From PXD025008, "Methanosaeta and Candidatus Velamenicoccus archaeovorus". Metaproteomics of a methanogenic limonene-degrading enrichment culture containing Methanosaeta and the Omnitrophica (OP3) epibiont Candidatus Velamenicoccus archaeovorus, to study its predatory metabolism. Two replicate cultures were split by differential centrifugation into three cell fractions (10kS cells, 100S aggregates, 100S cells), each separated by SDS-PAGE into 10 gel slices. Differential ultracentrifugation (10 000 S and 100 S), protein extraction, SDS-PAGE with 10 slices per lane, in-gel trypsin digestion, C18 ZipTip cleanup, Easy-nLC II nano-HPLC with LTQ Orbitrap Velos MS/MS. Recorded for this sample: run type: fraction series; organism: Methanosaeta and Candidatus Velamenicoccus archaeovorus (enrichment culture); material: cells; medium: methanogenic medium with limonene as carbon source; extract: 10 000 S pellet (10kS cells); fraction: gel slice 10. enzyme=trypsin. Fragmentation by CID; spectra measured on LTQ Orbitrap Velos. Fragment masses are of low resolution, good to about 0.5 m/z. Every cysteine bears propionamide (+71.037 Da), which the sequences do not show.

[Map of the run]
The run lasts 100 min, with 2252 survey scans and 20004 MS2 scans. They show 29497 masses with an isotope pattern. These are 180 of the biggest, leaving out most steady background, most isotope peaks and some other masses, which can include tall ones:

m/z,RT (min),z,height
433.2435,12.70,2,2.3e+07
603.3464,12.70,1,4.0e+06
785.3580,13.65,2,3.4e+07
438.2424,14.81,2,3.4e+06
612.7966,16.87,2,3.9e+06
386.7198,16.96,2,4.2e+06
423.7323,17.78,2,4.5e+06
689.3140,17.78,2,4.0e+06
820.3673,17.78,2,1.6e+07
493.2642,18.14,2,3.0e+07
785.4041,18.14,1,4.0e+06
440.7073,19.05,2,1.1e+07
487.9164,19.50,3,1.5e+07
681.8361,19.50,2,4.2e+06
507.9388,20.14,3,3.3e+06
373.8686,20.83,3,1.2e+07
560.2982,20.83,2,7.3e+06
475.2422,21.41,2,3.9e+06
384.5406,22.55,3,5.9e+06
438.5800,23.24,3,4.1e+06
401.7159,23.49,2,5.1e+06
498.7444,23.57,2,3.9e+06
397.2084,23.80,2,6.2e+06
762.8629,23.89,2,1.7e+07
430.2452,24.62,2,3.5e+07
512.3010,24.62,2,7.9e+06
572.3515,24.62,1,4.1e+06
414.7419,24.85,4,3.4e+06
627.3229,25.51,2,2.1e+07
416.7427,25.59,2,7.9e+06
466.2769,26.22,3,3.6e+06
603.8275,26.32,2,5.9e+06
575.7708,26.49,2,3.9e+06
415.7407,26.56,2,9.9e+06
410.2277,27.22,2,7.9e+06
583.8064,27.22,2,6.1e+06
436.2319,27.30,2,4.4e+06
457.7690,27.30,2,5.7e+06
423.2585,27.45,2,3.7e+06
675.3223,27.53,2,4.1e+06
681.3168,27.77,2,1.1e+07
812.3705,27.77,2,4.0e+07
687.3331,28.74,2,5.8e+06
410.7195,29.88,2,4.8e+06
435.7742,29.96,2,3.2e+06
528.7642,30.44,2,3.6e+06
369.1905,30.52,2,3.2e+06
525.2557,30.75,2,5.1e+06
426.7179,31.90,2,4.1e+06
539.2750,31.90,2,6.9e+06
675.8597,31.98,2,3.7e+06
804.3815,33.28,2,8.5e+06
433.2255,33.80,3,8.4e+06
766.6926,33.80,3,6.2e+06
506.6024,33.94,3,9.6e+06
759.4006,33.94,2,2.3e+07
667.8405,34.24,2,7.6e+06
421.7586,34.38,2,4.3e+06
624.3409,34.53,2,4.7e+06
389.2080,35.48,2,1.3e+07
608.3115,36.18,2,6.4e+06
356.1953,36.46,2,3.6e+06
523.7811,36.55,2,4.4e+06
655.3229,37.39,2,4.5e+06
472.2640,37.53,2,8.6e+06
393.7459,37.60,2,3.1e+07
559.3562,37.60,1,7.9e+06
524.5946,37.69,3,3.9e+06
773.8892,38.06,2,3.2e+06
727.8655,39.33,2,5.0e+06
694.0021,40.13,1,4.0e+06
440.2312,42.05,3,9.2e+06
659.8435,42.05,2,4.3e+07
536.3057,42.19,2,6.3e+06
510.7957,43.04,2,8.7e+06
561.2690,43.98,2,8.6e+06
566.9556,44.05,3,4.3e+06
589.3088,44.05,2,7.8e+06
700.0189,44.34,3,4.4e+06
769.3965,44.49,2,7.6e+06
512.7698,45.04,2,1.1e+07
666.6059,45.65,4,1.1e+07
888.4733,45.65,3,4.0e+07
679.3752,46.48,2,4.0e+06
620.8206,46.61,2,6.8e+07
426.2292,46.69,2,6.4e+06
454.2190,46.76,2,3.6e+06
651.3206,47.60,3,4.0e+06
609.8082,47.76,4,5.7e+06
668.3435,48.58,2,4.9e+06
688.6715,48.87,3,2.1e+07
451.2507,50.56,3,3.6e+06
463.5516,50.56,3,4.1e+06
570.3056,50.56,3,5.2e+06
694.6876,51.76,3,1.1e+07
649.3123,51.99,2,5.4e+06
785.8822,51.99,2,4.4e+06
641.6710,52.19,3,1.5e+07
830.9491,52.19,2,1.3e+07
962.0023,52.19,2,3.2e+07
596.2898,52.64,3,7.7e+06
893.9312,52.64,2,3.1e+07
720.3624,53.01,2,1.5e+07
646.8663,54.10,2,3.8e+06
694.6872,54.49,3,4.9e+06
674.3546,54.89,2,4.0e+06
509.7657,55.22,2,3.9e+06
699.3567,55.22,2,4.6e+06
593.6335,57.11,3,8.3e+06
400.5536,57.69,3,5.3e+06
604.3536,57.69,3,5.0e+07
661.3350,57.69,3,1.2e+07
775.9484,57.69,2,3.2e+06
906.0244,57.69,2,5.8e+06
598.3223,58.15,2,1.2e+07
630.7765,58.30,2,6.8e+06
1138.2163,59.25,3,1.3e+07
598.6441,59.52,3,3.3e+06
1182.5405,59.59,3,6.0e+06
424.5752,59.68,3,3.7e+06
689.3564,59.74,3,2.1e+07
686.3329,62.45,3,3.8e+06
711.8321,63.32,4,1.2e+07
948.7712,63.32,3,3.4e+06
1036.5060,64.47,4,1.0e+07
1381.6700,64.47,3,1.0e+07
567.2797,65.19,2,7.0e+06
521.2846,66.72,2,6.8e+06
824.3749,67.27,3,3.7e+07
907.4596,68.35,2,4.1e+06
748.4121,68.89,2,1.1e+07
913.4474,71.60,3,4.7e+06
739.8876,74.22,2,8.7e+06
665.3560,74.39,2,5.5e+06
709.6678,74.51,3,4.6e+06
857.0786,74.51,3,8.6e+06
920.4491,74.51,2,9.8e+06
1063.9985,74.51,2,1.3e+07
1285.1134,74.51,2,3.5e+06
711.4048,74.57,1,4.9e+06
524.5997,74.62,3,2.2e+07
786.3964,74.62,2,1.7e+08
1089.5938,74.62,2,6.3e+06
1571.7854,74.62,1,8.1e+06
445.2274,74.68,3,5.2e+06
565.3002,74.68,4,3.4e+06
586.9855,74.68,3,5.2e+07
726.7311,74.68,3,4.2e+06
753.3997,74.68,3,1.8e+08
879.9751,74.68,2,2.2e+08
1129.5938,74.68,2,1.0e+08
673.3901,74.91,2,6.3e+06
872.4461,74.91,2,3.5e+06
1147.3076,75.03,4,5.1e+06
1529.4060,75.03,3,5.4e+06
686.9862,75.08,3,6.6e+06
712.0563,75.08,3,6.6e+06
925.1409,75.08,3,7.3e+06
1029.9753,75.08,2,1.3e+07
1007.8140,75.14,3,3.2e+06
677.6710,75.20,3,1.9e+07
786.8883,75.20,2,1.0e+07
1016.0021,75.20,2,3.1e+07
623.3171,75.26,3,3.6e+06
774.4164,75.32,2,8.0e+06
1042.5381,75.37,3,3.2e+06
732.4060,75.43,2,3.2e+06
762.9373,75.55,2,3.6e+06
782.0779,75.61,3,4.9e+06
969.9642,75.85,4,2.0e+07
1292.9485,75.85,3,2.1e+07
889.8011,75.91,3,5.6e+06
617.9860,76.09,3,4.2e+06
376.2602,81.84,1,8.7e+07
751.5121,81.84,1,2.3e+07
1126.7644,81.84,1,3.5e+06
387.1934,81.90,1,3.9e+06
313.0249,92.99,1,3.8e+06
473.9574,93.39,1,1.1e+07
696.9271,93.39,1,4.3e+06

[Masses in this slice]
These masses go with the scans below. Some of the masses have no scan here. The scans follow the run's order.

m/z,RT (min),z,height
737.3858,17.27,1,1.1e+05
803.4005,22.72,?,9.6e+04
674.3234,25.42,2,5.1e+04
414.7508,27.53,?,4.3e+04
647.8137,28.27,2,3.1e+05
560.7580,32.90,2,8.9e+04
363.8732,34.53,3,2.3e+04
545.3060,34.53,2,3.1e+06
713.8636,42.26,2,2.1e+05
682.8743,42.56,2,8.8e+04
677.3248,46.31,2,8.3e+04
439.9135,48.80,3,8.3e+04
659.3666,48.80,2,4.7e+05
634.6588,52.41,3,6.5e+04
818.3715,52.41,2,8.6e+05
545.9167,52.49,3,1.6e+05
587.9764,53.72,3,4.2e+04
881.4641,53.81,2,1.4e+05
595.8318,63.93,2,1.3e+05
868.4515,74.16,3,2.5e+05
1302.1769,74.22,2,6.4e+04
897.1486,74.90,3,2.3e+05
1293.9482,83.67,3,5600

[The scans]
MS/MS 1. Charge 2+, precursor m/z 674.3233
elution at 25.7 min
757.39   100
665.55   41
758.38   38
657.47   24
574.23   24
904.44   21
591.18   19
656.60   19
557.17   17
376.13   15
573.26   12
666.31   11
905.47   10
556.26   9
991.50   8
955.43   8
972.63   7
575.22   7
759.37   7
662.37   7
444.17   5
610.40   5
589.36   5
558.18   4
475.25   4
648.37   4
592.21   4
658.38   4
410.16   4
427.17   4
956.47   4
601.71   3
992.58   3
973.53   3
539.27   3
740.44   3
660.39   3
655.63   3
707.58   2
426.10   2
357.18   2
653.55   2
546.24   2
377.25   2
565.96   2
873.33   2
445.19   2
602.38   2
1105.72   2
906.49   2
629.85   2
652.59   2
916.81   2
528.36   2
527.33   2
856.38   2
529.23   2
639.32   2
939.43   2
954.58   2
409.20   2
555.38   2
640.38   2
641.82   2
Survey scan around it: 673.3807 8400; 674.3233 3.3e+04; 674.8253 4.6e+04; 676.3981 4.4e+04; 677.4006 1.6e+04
Candidate peptides: unassigned

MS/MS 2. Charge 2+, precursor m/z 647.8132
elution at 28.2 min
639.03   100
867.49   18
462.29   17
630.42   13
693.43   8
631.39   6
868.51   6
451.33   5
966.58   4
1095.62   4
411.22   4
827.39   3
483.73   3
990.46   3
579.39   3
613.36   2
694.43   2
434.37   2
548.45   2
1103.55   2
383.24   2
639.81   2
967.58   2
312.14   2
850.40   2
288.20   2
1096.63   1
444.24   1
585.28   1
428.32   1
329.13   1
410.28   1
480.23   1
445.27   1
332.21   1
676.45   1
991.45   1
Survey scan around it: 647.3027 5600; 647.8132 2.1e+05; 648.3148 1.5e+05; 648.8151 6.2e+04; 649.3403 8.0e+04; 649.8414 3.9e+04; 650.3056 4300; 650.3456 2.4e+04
Candidate peptides:
* QAEVCNQYLR [secure]
Ions assigned: 411.22 b_4-17, 451.33 y_3, 483.73 y_7^2, 579.39 y_4, 639.03 prec-18^2, 693.43 y_5, 694.43 y_5+i, 827.39 b_7-17, 867.49 y_6, 868.51 y_6+i, 966.58 y_7, 967.58 y_7+i, 990.46 b_8-17, 991.45 b_8-17+i, 1095.62 y_8, 1096.63 y_8+i

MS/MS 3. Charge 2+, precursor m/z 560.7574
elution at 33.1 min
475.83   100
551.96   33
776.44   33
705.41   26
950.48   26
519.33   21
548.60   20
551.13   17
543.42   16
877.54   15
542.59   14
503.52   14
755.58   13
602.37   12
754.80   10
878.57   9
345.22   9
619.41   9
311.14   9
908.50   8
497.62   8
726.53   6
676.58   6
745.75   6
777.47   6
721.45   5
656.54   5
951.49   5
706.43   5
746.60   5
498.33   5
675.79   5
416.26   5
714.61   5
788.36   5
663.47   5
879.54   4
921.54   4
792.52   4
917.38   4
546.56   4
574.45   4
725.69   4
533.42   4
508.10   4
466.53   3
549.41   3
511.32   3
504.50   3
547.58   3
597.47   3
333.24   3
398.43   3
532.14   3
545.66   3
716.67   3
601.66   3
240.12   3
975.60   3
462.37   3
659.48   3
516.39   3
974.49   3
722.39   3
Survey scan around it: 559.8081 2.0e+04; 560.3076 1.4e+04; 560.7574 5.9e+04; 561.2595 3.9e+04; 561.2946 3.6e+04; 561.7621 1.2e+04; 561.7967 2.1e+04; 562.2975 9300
Candidate peptides:
* GICAWGEEGK [secure]
Ions assigned: 333.24 y_3, 345.22 b_3, 416.26 b_4, 462.37 y_4, 475.83 y_8^2, 519.33 y_5, 551.96 prec-18^2, 602.37 b_5, 659.48 b_6, 705.41 y_6, 706.43 y_6+i, 776.44 y_7, 777.47 y_7+i, 788.36 b_7, 917.38 b_8, 950.48 y_8, 951.49 y_8+i, 974.49 b_9

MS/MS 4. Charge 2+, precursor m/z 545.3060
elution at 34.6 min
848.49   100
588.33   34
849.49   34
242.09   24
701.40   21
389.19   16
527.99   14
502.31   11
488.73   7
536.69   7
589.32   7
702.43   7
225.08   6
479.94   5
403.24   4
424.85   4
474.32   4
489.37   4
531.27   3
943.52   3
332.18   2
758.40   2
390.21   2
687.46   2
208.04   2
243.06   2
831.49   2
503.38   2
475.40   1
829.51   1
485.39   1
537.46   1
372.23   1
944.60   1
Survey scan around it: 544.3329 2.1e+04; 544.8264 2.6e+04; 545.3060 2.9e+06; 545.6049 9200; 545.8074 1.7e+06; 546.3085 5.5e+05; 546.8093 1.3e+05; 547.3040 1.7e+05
Candidate peptides:
* IQFLGQAGQK [secure]
Ions assigned: 225.08 b_2-17, 242.09 b_2, 332.18 y_3, 372.23 b_3-17, 389.19 b_3, 390.21 b_3+i, 403.24 y_4, 424.85 y_8^2, 474.32 a_4, 488.73 y_9^2, 502.31 b_4, 503.38 b_4+i, 531.27 y_5, 588.33 y_6, 589.32 y_6+i, 687.46 b_6, 701.40 y_7, 702.43 y_7+i, 758.40 b_7, 848.49 y_8, 849.49 y_8+i, 943.52 b_9, 944.60 b_9+i

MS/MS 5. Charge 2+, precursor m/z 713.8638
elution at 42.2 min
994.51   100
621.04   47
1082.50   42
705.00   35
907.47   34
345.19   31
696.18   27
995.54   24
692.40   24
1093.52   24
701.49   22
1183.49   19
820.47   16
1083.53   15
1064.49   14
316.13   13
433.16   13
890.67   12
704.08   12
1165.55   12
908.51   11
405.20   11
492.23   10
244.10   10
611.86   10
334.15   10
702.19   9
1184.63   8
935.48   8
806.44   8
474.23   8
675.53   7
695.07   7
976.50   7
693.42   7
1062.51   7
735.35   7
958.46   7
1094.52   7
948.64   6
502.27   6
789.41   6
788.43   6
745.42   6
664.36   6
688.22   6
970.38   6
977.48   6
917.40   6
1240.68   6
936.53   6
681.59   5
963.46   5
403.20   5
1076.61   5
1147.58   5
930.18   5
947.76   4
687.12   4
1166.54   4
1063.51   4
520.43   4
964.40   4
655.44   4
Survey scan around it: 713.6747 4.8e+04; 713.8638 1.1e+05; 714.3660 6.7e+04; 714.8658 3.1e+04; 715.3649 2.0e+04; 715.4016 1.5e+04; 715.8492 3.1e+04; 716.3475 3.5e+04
Candidate peptides:
* VSFVSSQAEFTPK [secure]
Ions assigned: 244.10 y_2, 316.13 b_3-18, 334.15 b_3, 345.19 y_3, 405.20 a_4, 433.16 b_4, 474.23 y_4-18, 492.23 y_4, 502.27 b_5-18, 611.86 y_11-18^2, 621.04 y_11^2, 664.36 y_12^2, 692.40 y_6, 693.42 y_6+i, 705.00 prec-18^2, 735.35 b_7, 788.43 b_8-18, 789.41 b_8-17, 806.44 b_8, 820.47 y_7, 907.47 y_8, 908.51 y_8+i, 917.40 b_9-18, 935.48 b_9, 936.53 b_9+i, 976.50 y_9-18, 994.51 y_9, 995.54 y_9+i, 1064.49 b_10-18, 1082.50 b_10, 1083.53 b_10+i, 1093.52 y_10, 1094.52 y_10+i, 1165.55 b_11-18, 1183.49 b_11, 1184.63 b_11+i, 1240.68 y_11

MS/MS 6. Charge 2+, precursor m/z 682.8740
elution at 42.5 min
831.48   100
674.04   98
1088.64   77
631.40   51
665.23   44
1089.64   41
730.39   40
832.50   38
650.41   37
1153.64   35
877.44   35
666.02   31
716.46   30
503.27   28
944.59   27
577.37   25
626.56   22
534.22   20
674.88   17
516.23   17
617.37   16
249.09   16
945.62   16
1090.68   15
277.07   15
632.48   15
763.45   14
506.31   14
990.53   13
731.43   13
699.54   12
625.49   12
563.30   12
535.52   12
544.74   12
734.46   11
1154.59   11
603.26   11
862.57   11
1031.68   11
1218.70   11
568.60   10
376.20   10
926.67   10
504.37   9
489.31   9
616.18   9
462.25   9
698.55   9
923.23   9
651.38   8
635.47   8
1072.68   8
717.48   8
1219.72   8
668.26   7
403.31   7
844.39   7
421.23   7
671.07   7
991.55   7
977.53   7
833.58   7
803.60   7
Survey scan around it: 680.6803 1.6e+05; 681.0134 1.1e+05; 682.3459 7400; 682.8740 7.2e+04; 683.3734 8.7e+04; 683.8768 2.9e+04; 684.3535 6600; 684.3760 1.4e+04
Candidate peptides:
* LYGSLTVQDIQK [secure]
Ions assigned: 249.09 a_2, 277.07 b_2, 403.31 b_4-18, 421.23 b_4, 503.27 y_4, 504.37 y_4+i, 506.31 a_5, 516.23 b_5-18 or y_9^2, 534.22 b_5, 544.74 y_10^2, 617.37 b_6-18, 626.56 y_11^2, 631.40 y_5, 632.48 y_5+i, 635.47 b_6, 674.04 prec-18^2, 716.46 b_7-18, 717.48 b_7-18+i, 730.39 y_6, 731.43 y_6+i, 734.46 b_7, 831.48 y_7, 832.50 y_7+i, 844.39 b_8-18, 862.57 b_8, 944.59 y_8, 945.62 y_8+i, 977.53 b_9, 1031.68 y_9, 1072.68 b_10-18, 1088.64 y_10, 1089.64 y_10+i, 1218.70 b_11, 1219.72 b_11+i

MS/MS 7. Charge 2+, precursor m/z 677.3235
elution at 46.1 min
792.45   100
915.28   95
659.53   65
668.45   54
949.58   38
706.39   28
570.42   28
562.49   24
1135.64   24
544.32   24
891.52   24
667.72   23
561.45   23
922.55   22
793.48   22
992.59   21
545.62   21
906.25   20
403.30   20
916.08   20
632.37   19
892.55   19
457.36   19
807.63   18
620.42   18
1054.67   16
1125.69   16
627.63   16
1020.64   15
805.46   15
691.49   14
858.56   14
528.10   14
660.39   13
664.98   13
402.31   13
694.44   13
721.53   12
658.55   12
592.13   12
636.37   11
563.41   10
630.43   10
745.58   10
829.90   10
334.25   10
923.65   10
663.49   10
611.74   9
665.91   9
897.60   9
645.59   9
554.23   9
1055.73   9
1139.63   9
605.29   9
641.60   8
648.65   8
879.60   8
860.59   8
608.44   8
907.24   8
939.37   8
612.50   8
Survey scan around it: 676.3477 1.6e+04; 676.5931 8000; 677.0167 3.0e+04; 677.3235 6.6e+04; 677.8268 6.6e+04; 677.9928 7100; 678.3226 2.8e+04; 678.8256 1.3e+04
Candidate peptides:
* VDM[+15.9949]TVTAYYFK [secure]
Ions assigned: 334.25 a_3, 457.36 y_3, 544.32 b_5-18, 570.42 y_9^2, 620.42 y_4, 663.49 b_6, 668.45 prec-18^2, 691.49 y_5, 792.45 y_6, 793.48 y_6+i, 891.52 y_7, 897.60 b_8, 992.59 y_8, 1139.63 y_9

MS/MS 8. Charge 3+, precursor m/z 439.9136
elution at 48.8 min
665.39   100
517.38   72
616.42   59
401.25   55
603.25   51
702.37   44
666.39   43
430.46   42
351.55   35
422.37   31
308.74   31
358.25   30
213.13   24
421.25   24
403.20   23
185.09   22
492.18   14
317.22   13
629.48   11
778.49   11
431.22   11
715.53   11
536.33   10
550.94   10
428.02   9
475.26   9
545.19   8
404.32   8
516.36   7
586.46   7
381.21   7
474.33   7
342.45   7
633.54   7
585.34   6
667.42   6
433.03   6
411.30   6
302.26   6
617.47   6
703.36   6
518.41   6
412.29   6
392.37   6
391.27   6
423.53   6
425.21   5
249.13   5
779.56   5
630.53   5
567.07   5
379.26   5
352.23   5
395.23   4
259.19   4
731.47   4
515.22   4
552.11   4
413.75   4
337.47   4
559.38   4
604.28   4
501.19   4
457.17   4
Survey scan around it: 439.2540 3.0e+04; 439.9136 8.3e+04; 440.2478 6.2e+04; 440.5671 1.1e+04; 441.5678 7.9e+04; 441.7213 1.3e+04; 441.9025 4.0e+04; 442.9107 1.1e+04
Candidate peptides:
* LDSSAEVVSLVAK [secure]
Ions assigned: 308.74 y_6^2, 317.22 y_3, 351.55 b_7^2, 358.25 y_7^2, 401.25 b_8^2, 403.20 b_4, 404.32 b_4+i, 430.46 y_4, 474.33 b_5, 517.38 y_5, 518.41 y_5+i, 536.33 y_11-18^2, 550.94 b_11^2, 603.25 b_6, 604.28 b_6+i, 616.42 y_6, 617.47 y_6+i, 702.37 b_7, 703.36 b_7+i, 715.53 y_7

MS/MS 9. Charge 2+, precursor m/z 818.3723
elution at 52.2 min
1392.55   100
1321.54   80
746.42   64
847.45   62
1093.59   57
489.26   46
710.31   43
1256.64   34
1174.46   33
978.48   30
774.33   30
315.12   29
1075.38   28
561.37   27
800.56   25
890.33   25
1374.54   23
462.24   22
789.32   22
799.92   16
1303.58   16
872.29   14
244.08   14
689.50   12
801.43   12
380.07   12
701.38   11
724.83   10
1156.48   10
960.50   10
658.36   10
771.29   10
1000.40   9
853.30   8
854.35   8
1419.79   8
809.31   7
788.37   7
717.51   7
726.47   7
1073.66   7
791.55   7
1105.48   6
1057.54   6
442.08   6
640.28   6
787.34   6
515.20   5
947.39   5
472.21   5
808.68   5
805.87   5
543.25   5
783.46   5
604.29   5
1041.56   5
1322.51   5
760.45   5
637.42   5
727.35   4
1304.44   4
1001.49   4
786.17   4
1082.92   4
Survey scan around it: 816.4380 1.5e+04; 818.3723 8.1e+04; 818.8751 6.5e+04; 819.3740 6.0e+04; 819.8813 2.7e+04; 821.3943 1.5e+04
Candidate peptides:
* SEYYDMTGQVFAPK [secure]
Ions assigned: 244.08 y_2, 315.12 y_3, 380.07 b_3, 462.24 y_4, 515.20 a_4, 543.25 b_4, 561.37 y_5, 640.28 b_5-18, 658.36 b_5, 689.50 y_6, 701.38 y_12-18^2, 710.31 y_12^2, 746.42 y_7, 771.29 b_6-18, 789.32 b_6, 809.31 prec-18^2, 847.45 y_8, 872.29 b_7-18, 890.33 b_7, 947.39 b_8, 960.50 y_9-18, 978.48 y_9, 1075.38 b_9, 1093.59 y_10, 1156.48 b_10-18, 1174.46 b_10, 1256.64 y_11, 1303.58 b_11-18, 1321.54 b_11, 1322.51 b_11+i, 1374.54 b_12-18, 1392.55 b_12, 1419.79 y_12

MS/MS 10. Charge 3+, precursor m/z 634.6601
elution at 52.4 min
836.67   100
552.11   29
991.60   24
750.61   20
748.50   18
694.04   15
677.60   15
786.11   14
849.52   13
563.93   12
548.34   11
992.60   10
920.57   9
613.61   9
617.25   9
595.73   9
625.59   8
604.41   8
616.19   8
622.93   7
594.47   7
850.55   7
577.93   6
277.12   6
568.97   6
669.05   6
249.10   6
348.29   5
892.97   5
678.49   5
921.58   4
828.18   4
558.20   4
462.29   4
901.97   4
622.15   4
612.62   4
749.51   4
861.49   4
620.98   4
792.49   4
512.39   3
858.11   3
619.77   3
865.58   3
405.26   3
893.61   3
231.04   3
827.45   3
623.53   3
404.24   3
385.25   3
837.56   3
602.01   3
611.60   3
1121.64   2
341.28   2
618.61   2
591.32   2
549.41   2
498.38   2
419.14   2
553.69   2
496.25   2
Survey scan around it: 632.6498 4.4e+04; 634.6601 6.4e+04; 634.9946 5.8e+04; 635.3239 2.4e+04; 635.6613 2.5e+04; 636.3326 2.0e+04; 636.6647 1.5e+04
Candidate peptides:
* VMTAIEMHQIAEPYIR [secure]
Ions assigned: 385.25 b_4-18, 498.38 b_5-18, 548.34 y_4, 549.41 y_4+i, 563.93 y_9^2, 577.93 b_10^2, 613.61 b_11^2, 677.60 y_5, 678.49 y_5+i, 694.04 y_11^2, 748.50 y_6, 749.51 y_6+i, 750.61 y_12^2, 786.11 y_13^2, 836.67 y_14^2, 861.49 y_7

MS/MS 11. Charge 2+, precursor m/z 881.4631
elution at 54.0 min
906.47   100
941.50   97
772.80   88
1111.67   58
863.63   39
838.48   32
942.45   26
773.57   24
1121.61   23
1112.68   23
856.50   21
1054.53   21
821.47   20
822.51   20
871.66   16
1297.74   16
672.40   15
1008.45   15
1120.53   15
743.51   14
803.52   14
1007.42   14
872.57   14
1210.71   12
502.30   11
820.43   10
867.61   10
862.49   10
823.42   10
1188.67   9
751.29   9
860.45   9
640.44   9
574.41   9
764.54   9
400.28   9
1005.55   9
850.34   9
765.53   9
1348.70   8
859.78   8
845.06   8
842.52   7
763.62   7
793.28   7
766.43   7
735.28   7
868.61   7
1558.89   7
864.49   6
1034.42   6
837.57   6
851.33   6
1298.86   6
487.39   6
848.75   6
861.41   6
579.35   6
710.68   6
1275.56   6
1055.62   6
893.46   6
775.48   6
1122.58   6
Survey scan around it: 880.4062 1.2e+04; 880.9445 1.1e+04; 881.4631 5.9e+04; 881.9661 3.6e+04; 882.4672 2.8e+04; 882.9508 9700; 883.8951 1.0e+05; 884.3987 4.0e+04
Candidate peptides:
* LYGMSVGLGPNVSSPVGK [secure]
Ions assigned: 400.28 y_4, 487.39 y_5, 574.41 y_6, 640.44 y_14-18^2, 743.51 y_16^2, 803.52 b_8-18, 821.47 b_8, 860.45 b_9-18, 861.41 b_9-18+i, 941.50 y_10, 942.45 y_10+i, 1054.53 y_11, 1055.62 y_11+i, 1111.67 y_12, 1112.68 y_12+i, 1188.67 b_12, 1210.71 y_13, 1275.56 b_13, 1297.74 y_14, 1298.86 y_14+i, 1558.89 b_16

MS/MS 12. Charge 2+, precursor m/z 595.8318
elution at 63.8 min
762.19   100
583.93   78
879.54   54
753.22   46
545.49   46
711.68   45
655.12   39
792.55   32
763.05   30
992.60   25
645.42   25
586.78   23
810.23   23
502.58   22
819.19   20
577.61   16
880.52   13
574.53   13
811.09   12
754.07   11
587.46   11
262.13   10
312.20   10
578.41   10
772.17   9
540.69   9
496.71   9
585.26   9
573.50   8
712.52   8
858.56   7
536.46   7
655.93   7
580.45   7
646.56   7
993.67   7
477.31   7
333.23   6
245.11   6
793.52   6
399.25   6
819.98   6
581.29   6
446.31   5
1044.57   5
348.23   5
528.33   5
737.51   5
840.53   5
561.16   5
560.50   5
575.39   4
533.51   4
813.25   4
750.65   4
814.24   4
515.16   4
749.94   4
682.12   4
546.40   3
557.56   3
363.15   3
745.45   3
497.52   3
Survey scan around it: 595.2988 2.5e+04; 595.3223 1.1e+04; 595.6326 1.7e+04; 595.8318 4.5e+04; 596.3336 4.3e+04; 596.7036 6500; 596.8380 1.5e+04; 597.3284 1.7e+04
Candidate peptides:
* TPLSFAQLWK [secure]
Ions assigned: 312.20 b_3, 333.23 y_2, 399.25 b_4, 446.31 y_3, 496.71 y_8^2, 528.33 b_5-18, 545.49 y_9^2, 574.53 y_4, 575.39 y_4+i, 586.78 prec-18^2, 645.42 y_5, 646.56 y_5+i, 745.45 b_7, 792.55 y_6, 793.52 y_6+i, 840.53 b_8-18, 858.56 b_8, 879.54 y_7, 880.52 y_7+i, 992.60 y_8, 993.67 y_8+i, 1044.57 b_9

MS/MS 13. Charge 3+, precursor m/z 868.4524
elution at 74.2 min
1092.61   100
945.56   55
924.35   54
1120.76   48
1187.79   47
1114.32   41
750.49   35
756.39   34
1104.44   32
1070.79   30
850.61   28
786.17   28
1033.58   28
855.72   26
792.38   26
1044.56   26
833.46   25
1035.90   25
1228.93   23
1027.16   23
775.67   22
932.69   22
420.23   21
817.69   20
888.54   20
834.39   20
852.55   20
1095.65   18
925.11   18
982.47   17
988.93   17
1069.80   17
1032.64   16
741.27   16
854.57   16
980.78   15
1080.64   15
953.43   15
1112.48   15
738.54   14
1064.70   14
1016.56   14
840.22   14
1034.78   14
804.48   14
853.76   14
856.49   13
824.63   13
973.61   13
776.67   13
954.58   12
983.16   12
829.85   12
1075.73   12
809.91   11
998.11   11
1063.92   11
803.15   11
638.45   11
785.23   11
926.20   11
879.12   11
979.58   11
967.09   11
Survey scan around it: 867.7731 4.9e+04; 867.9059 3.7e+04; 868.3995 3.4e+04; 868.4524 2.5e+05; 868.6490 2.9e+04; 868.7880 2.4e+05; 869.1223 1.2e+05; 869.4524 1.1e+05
Candidate peptides:
* ITEDIAINYAPDGSVVGIEILDASK [probable]
Ions assigned: 420.23 y_4, 750.49 y_15^2, 756.39 b_7, 786.17 y_16^2, 829.85 b_16^2, 888.54 y_8, 924.35 y_18^2, 945.56 y_9, 979.58 b_19^2, 1016.56 y_20^2 or b_9-17, 1027.16 b_20-18^2, 1033.58 b_9, 1034.78 b_9+i, 1044.56 y_10, 1092.61 b_21^2, 1104.44 b_10

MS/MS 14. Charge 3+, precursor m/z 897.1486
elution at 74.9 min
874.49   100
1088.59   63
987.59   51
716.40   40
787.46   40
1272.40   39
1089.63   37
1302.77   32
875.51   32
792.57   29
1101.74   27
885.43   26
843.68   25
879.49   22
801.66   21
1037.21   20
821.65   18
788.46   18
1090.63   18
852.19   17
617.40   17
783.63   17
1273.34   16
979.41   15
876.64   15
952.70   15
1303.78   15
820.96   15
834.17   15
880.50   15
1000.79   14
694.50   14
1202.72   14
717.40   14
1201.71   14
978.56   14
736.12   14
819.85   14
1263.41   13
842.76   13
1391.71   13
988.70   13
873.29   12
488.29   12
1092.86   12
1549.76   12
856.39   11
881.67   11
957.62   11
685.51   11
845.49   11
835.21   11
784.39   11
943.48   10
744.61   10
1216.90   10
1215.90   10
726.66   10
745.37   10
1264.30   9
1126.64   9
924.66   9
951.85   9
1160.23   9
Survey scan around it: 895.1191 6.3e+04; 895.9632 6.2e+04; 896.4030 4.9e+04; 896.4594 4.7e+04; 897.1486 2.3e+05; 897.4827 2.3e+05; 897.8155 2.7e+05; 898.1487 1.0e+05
Candidate peptides:
* EKTIAFSNPN[+0.9840]GQVTITLSAVEDLIK [favoured]
* EKTIAFSN[+0.9840]PNGQVTITLSAVEDLIK [outside chance]
The doubt is over which residue is modified.
Ions assigned (best match): 488.29 y_4, 617.40 y_5, 685.51 b_13-18^2, 694.50 b_13^2, 716.40 y_6, 717.40 y_6+i, 787.46 y_7, 788.46 y_7+i, 792.57 b_15-18^2, 801.66 b_15^2, 852.19 b_16^2, 874.49 y_8, 875.51 y_8+i, 978.56 b_19-18^2, 987.59 y_9, 988.70 y_9+i, 1000.79 y_19^2, 1037.21 b_20^2, 1088.59 y_10, 1089.63 y_10+i, 1101.74 b_21^2, 1201.71 y_11, 1215.90 b_23^2, 1216.90 y_23^2, 1272.40 b_24^2, 1302.77 y_12, 1303.78 y_12+i

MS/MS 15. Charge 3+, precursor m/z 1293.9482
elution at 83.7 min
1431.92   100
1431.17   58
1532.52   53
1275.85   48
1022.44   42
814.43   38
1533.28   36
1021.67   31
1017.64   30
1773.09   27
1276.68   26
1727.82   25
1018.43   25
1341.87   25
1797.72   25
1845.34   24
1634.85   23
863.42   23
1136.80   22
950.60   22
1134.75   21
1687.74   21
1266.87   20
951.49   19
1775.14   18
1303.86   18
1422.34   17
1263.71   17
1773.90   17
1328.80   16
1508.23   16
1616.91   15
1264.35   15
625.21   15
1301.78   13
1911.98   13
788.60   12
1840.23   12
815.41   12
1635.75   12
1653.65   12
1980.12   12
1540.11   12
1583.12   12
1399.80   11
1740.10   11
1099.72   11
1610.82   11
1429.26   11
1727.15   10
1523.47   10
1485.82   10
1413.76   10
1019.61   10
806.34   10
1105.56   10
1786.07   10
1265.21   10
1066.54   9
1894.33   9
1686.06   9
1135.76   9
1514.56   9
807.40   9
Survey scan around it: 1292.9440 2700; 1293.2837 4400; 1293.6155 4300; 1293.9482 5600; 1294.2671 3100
Candidate peptides: unassigned

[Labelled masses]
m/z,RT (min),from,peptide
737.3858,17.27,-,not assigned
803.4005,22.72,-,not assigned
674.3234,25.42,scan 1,not assigned
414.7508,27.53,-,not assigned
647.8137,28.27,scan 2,QAEVCNQYLR
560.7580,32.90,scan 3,GICAWGEEGK
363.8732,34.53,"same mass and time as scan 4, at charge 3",IQFLGQAGQK
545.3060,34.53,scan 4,IQFLGQAGQK
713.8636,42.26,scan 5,VSFVSSQAEFTPK
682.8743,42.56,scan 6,LYGSLTVQDIQK
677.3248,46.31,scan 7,VDM[+15.9949]TVTAYYFK
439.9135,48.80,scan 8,LDSSAEVVSLVAK
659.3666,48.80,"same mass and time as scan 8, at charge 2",LDSSAEVVSLVAK
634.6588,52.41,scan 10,VMTAIEMHQIAEPYIR
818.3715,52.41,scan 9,SEYYDMTGQVFAPK
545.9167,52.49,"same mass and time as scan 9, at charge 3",SEYYDMTGQVFAPK
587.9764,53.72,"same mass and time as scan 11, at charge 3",LYGMSVGLGPNVSSPVGK
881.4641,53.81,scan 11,LYGMSVGLGPNVSSPVGK
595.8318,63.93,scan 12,TPLSFAQLWK
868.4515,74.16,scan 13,ITEDIAINYAPDGSVVGIEILDASK
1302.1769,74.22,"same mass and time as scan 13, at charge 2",ITEDIAINYAPDGSVVGIEILDASK
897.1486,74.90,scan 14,EKTIAFSNPN[+0.9840]GQVTITLSAVEDLIK (site uncertain)
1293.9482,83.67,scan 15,not assigned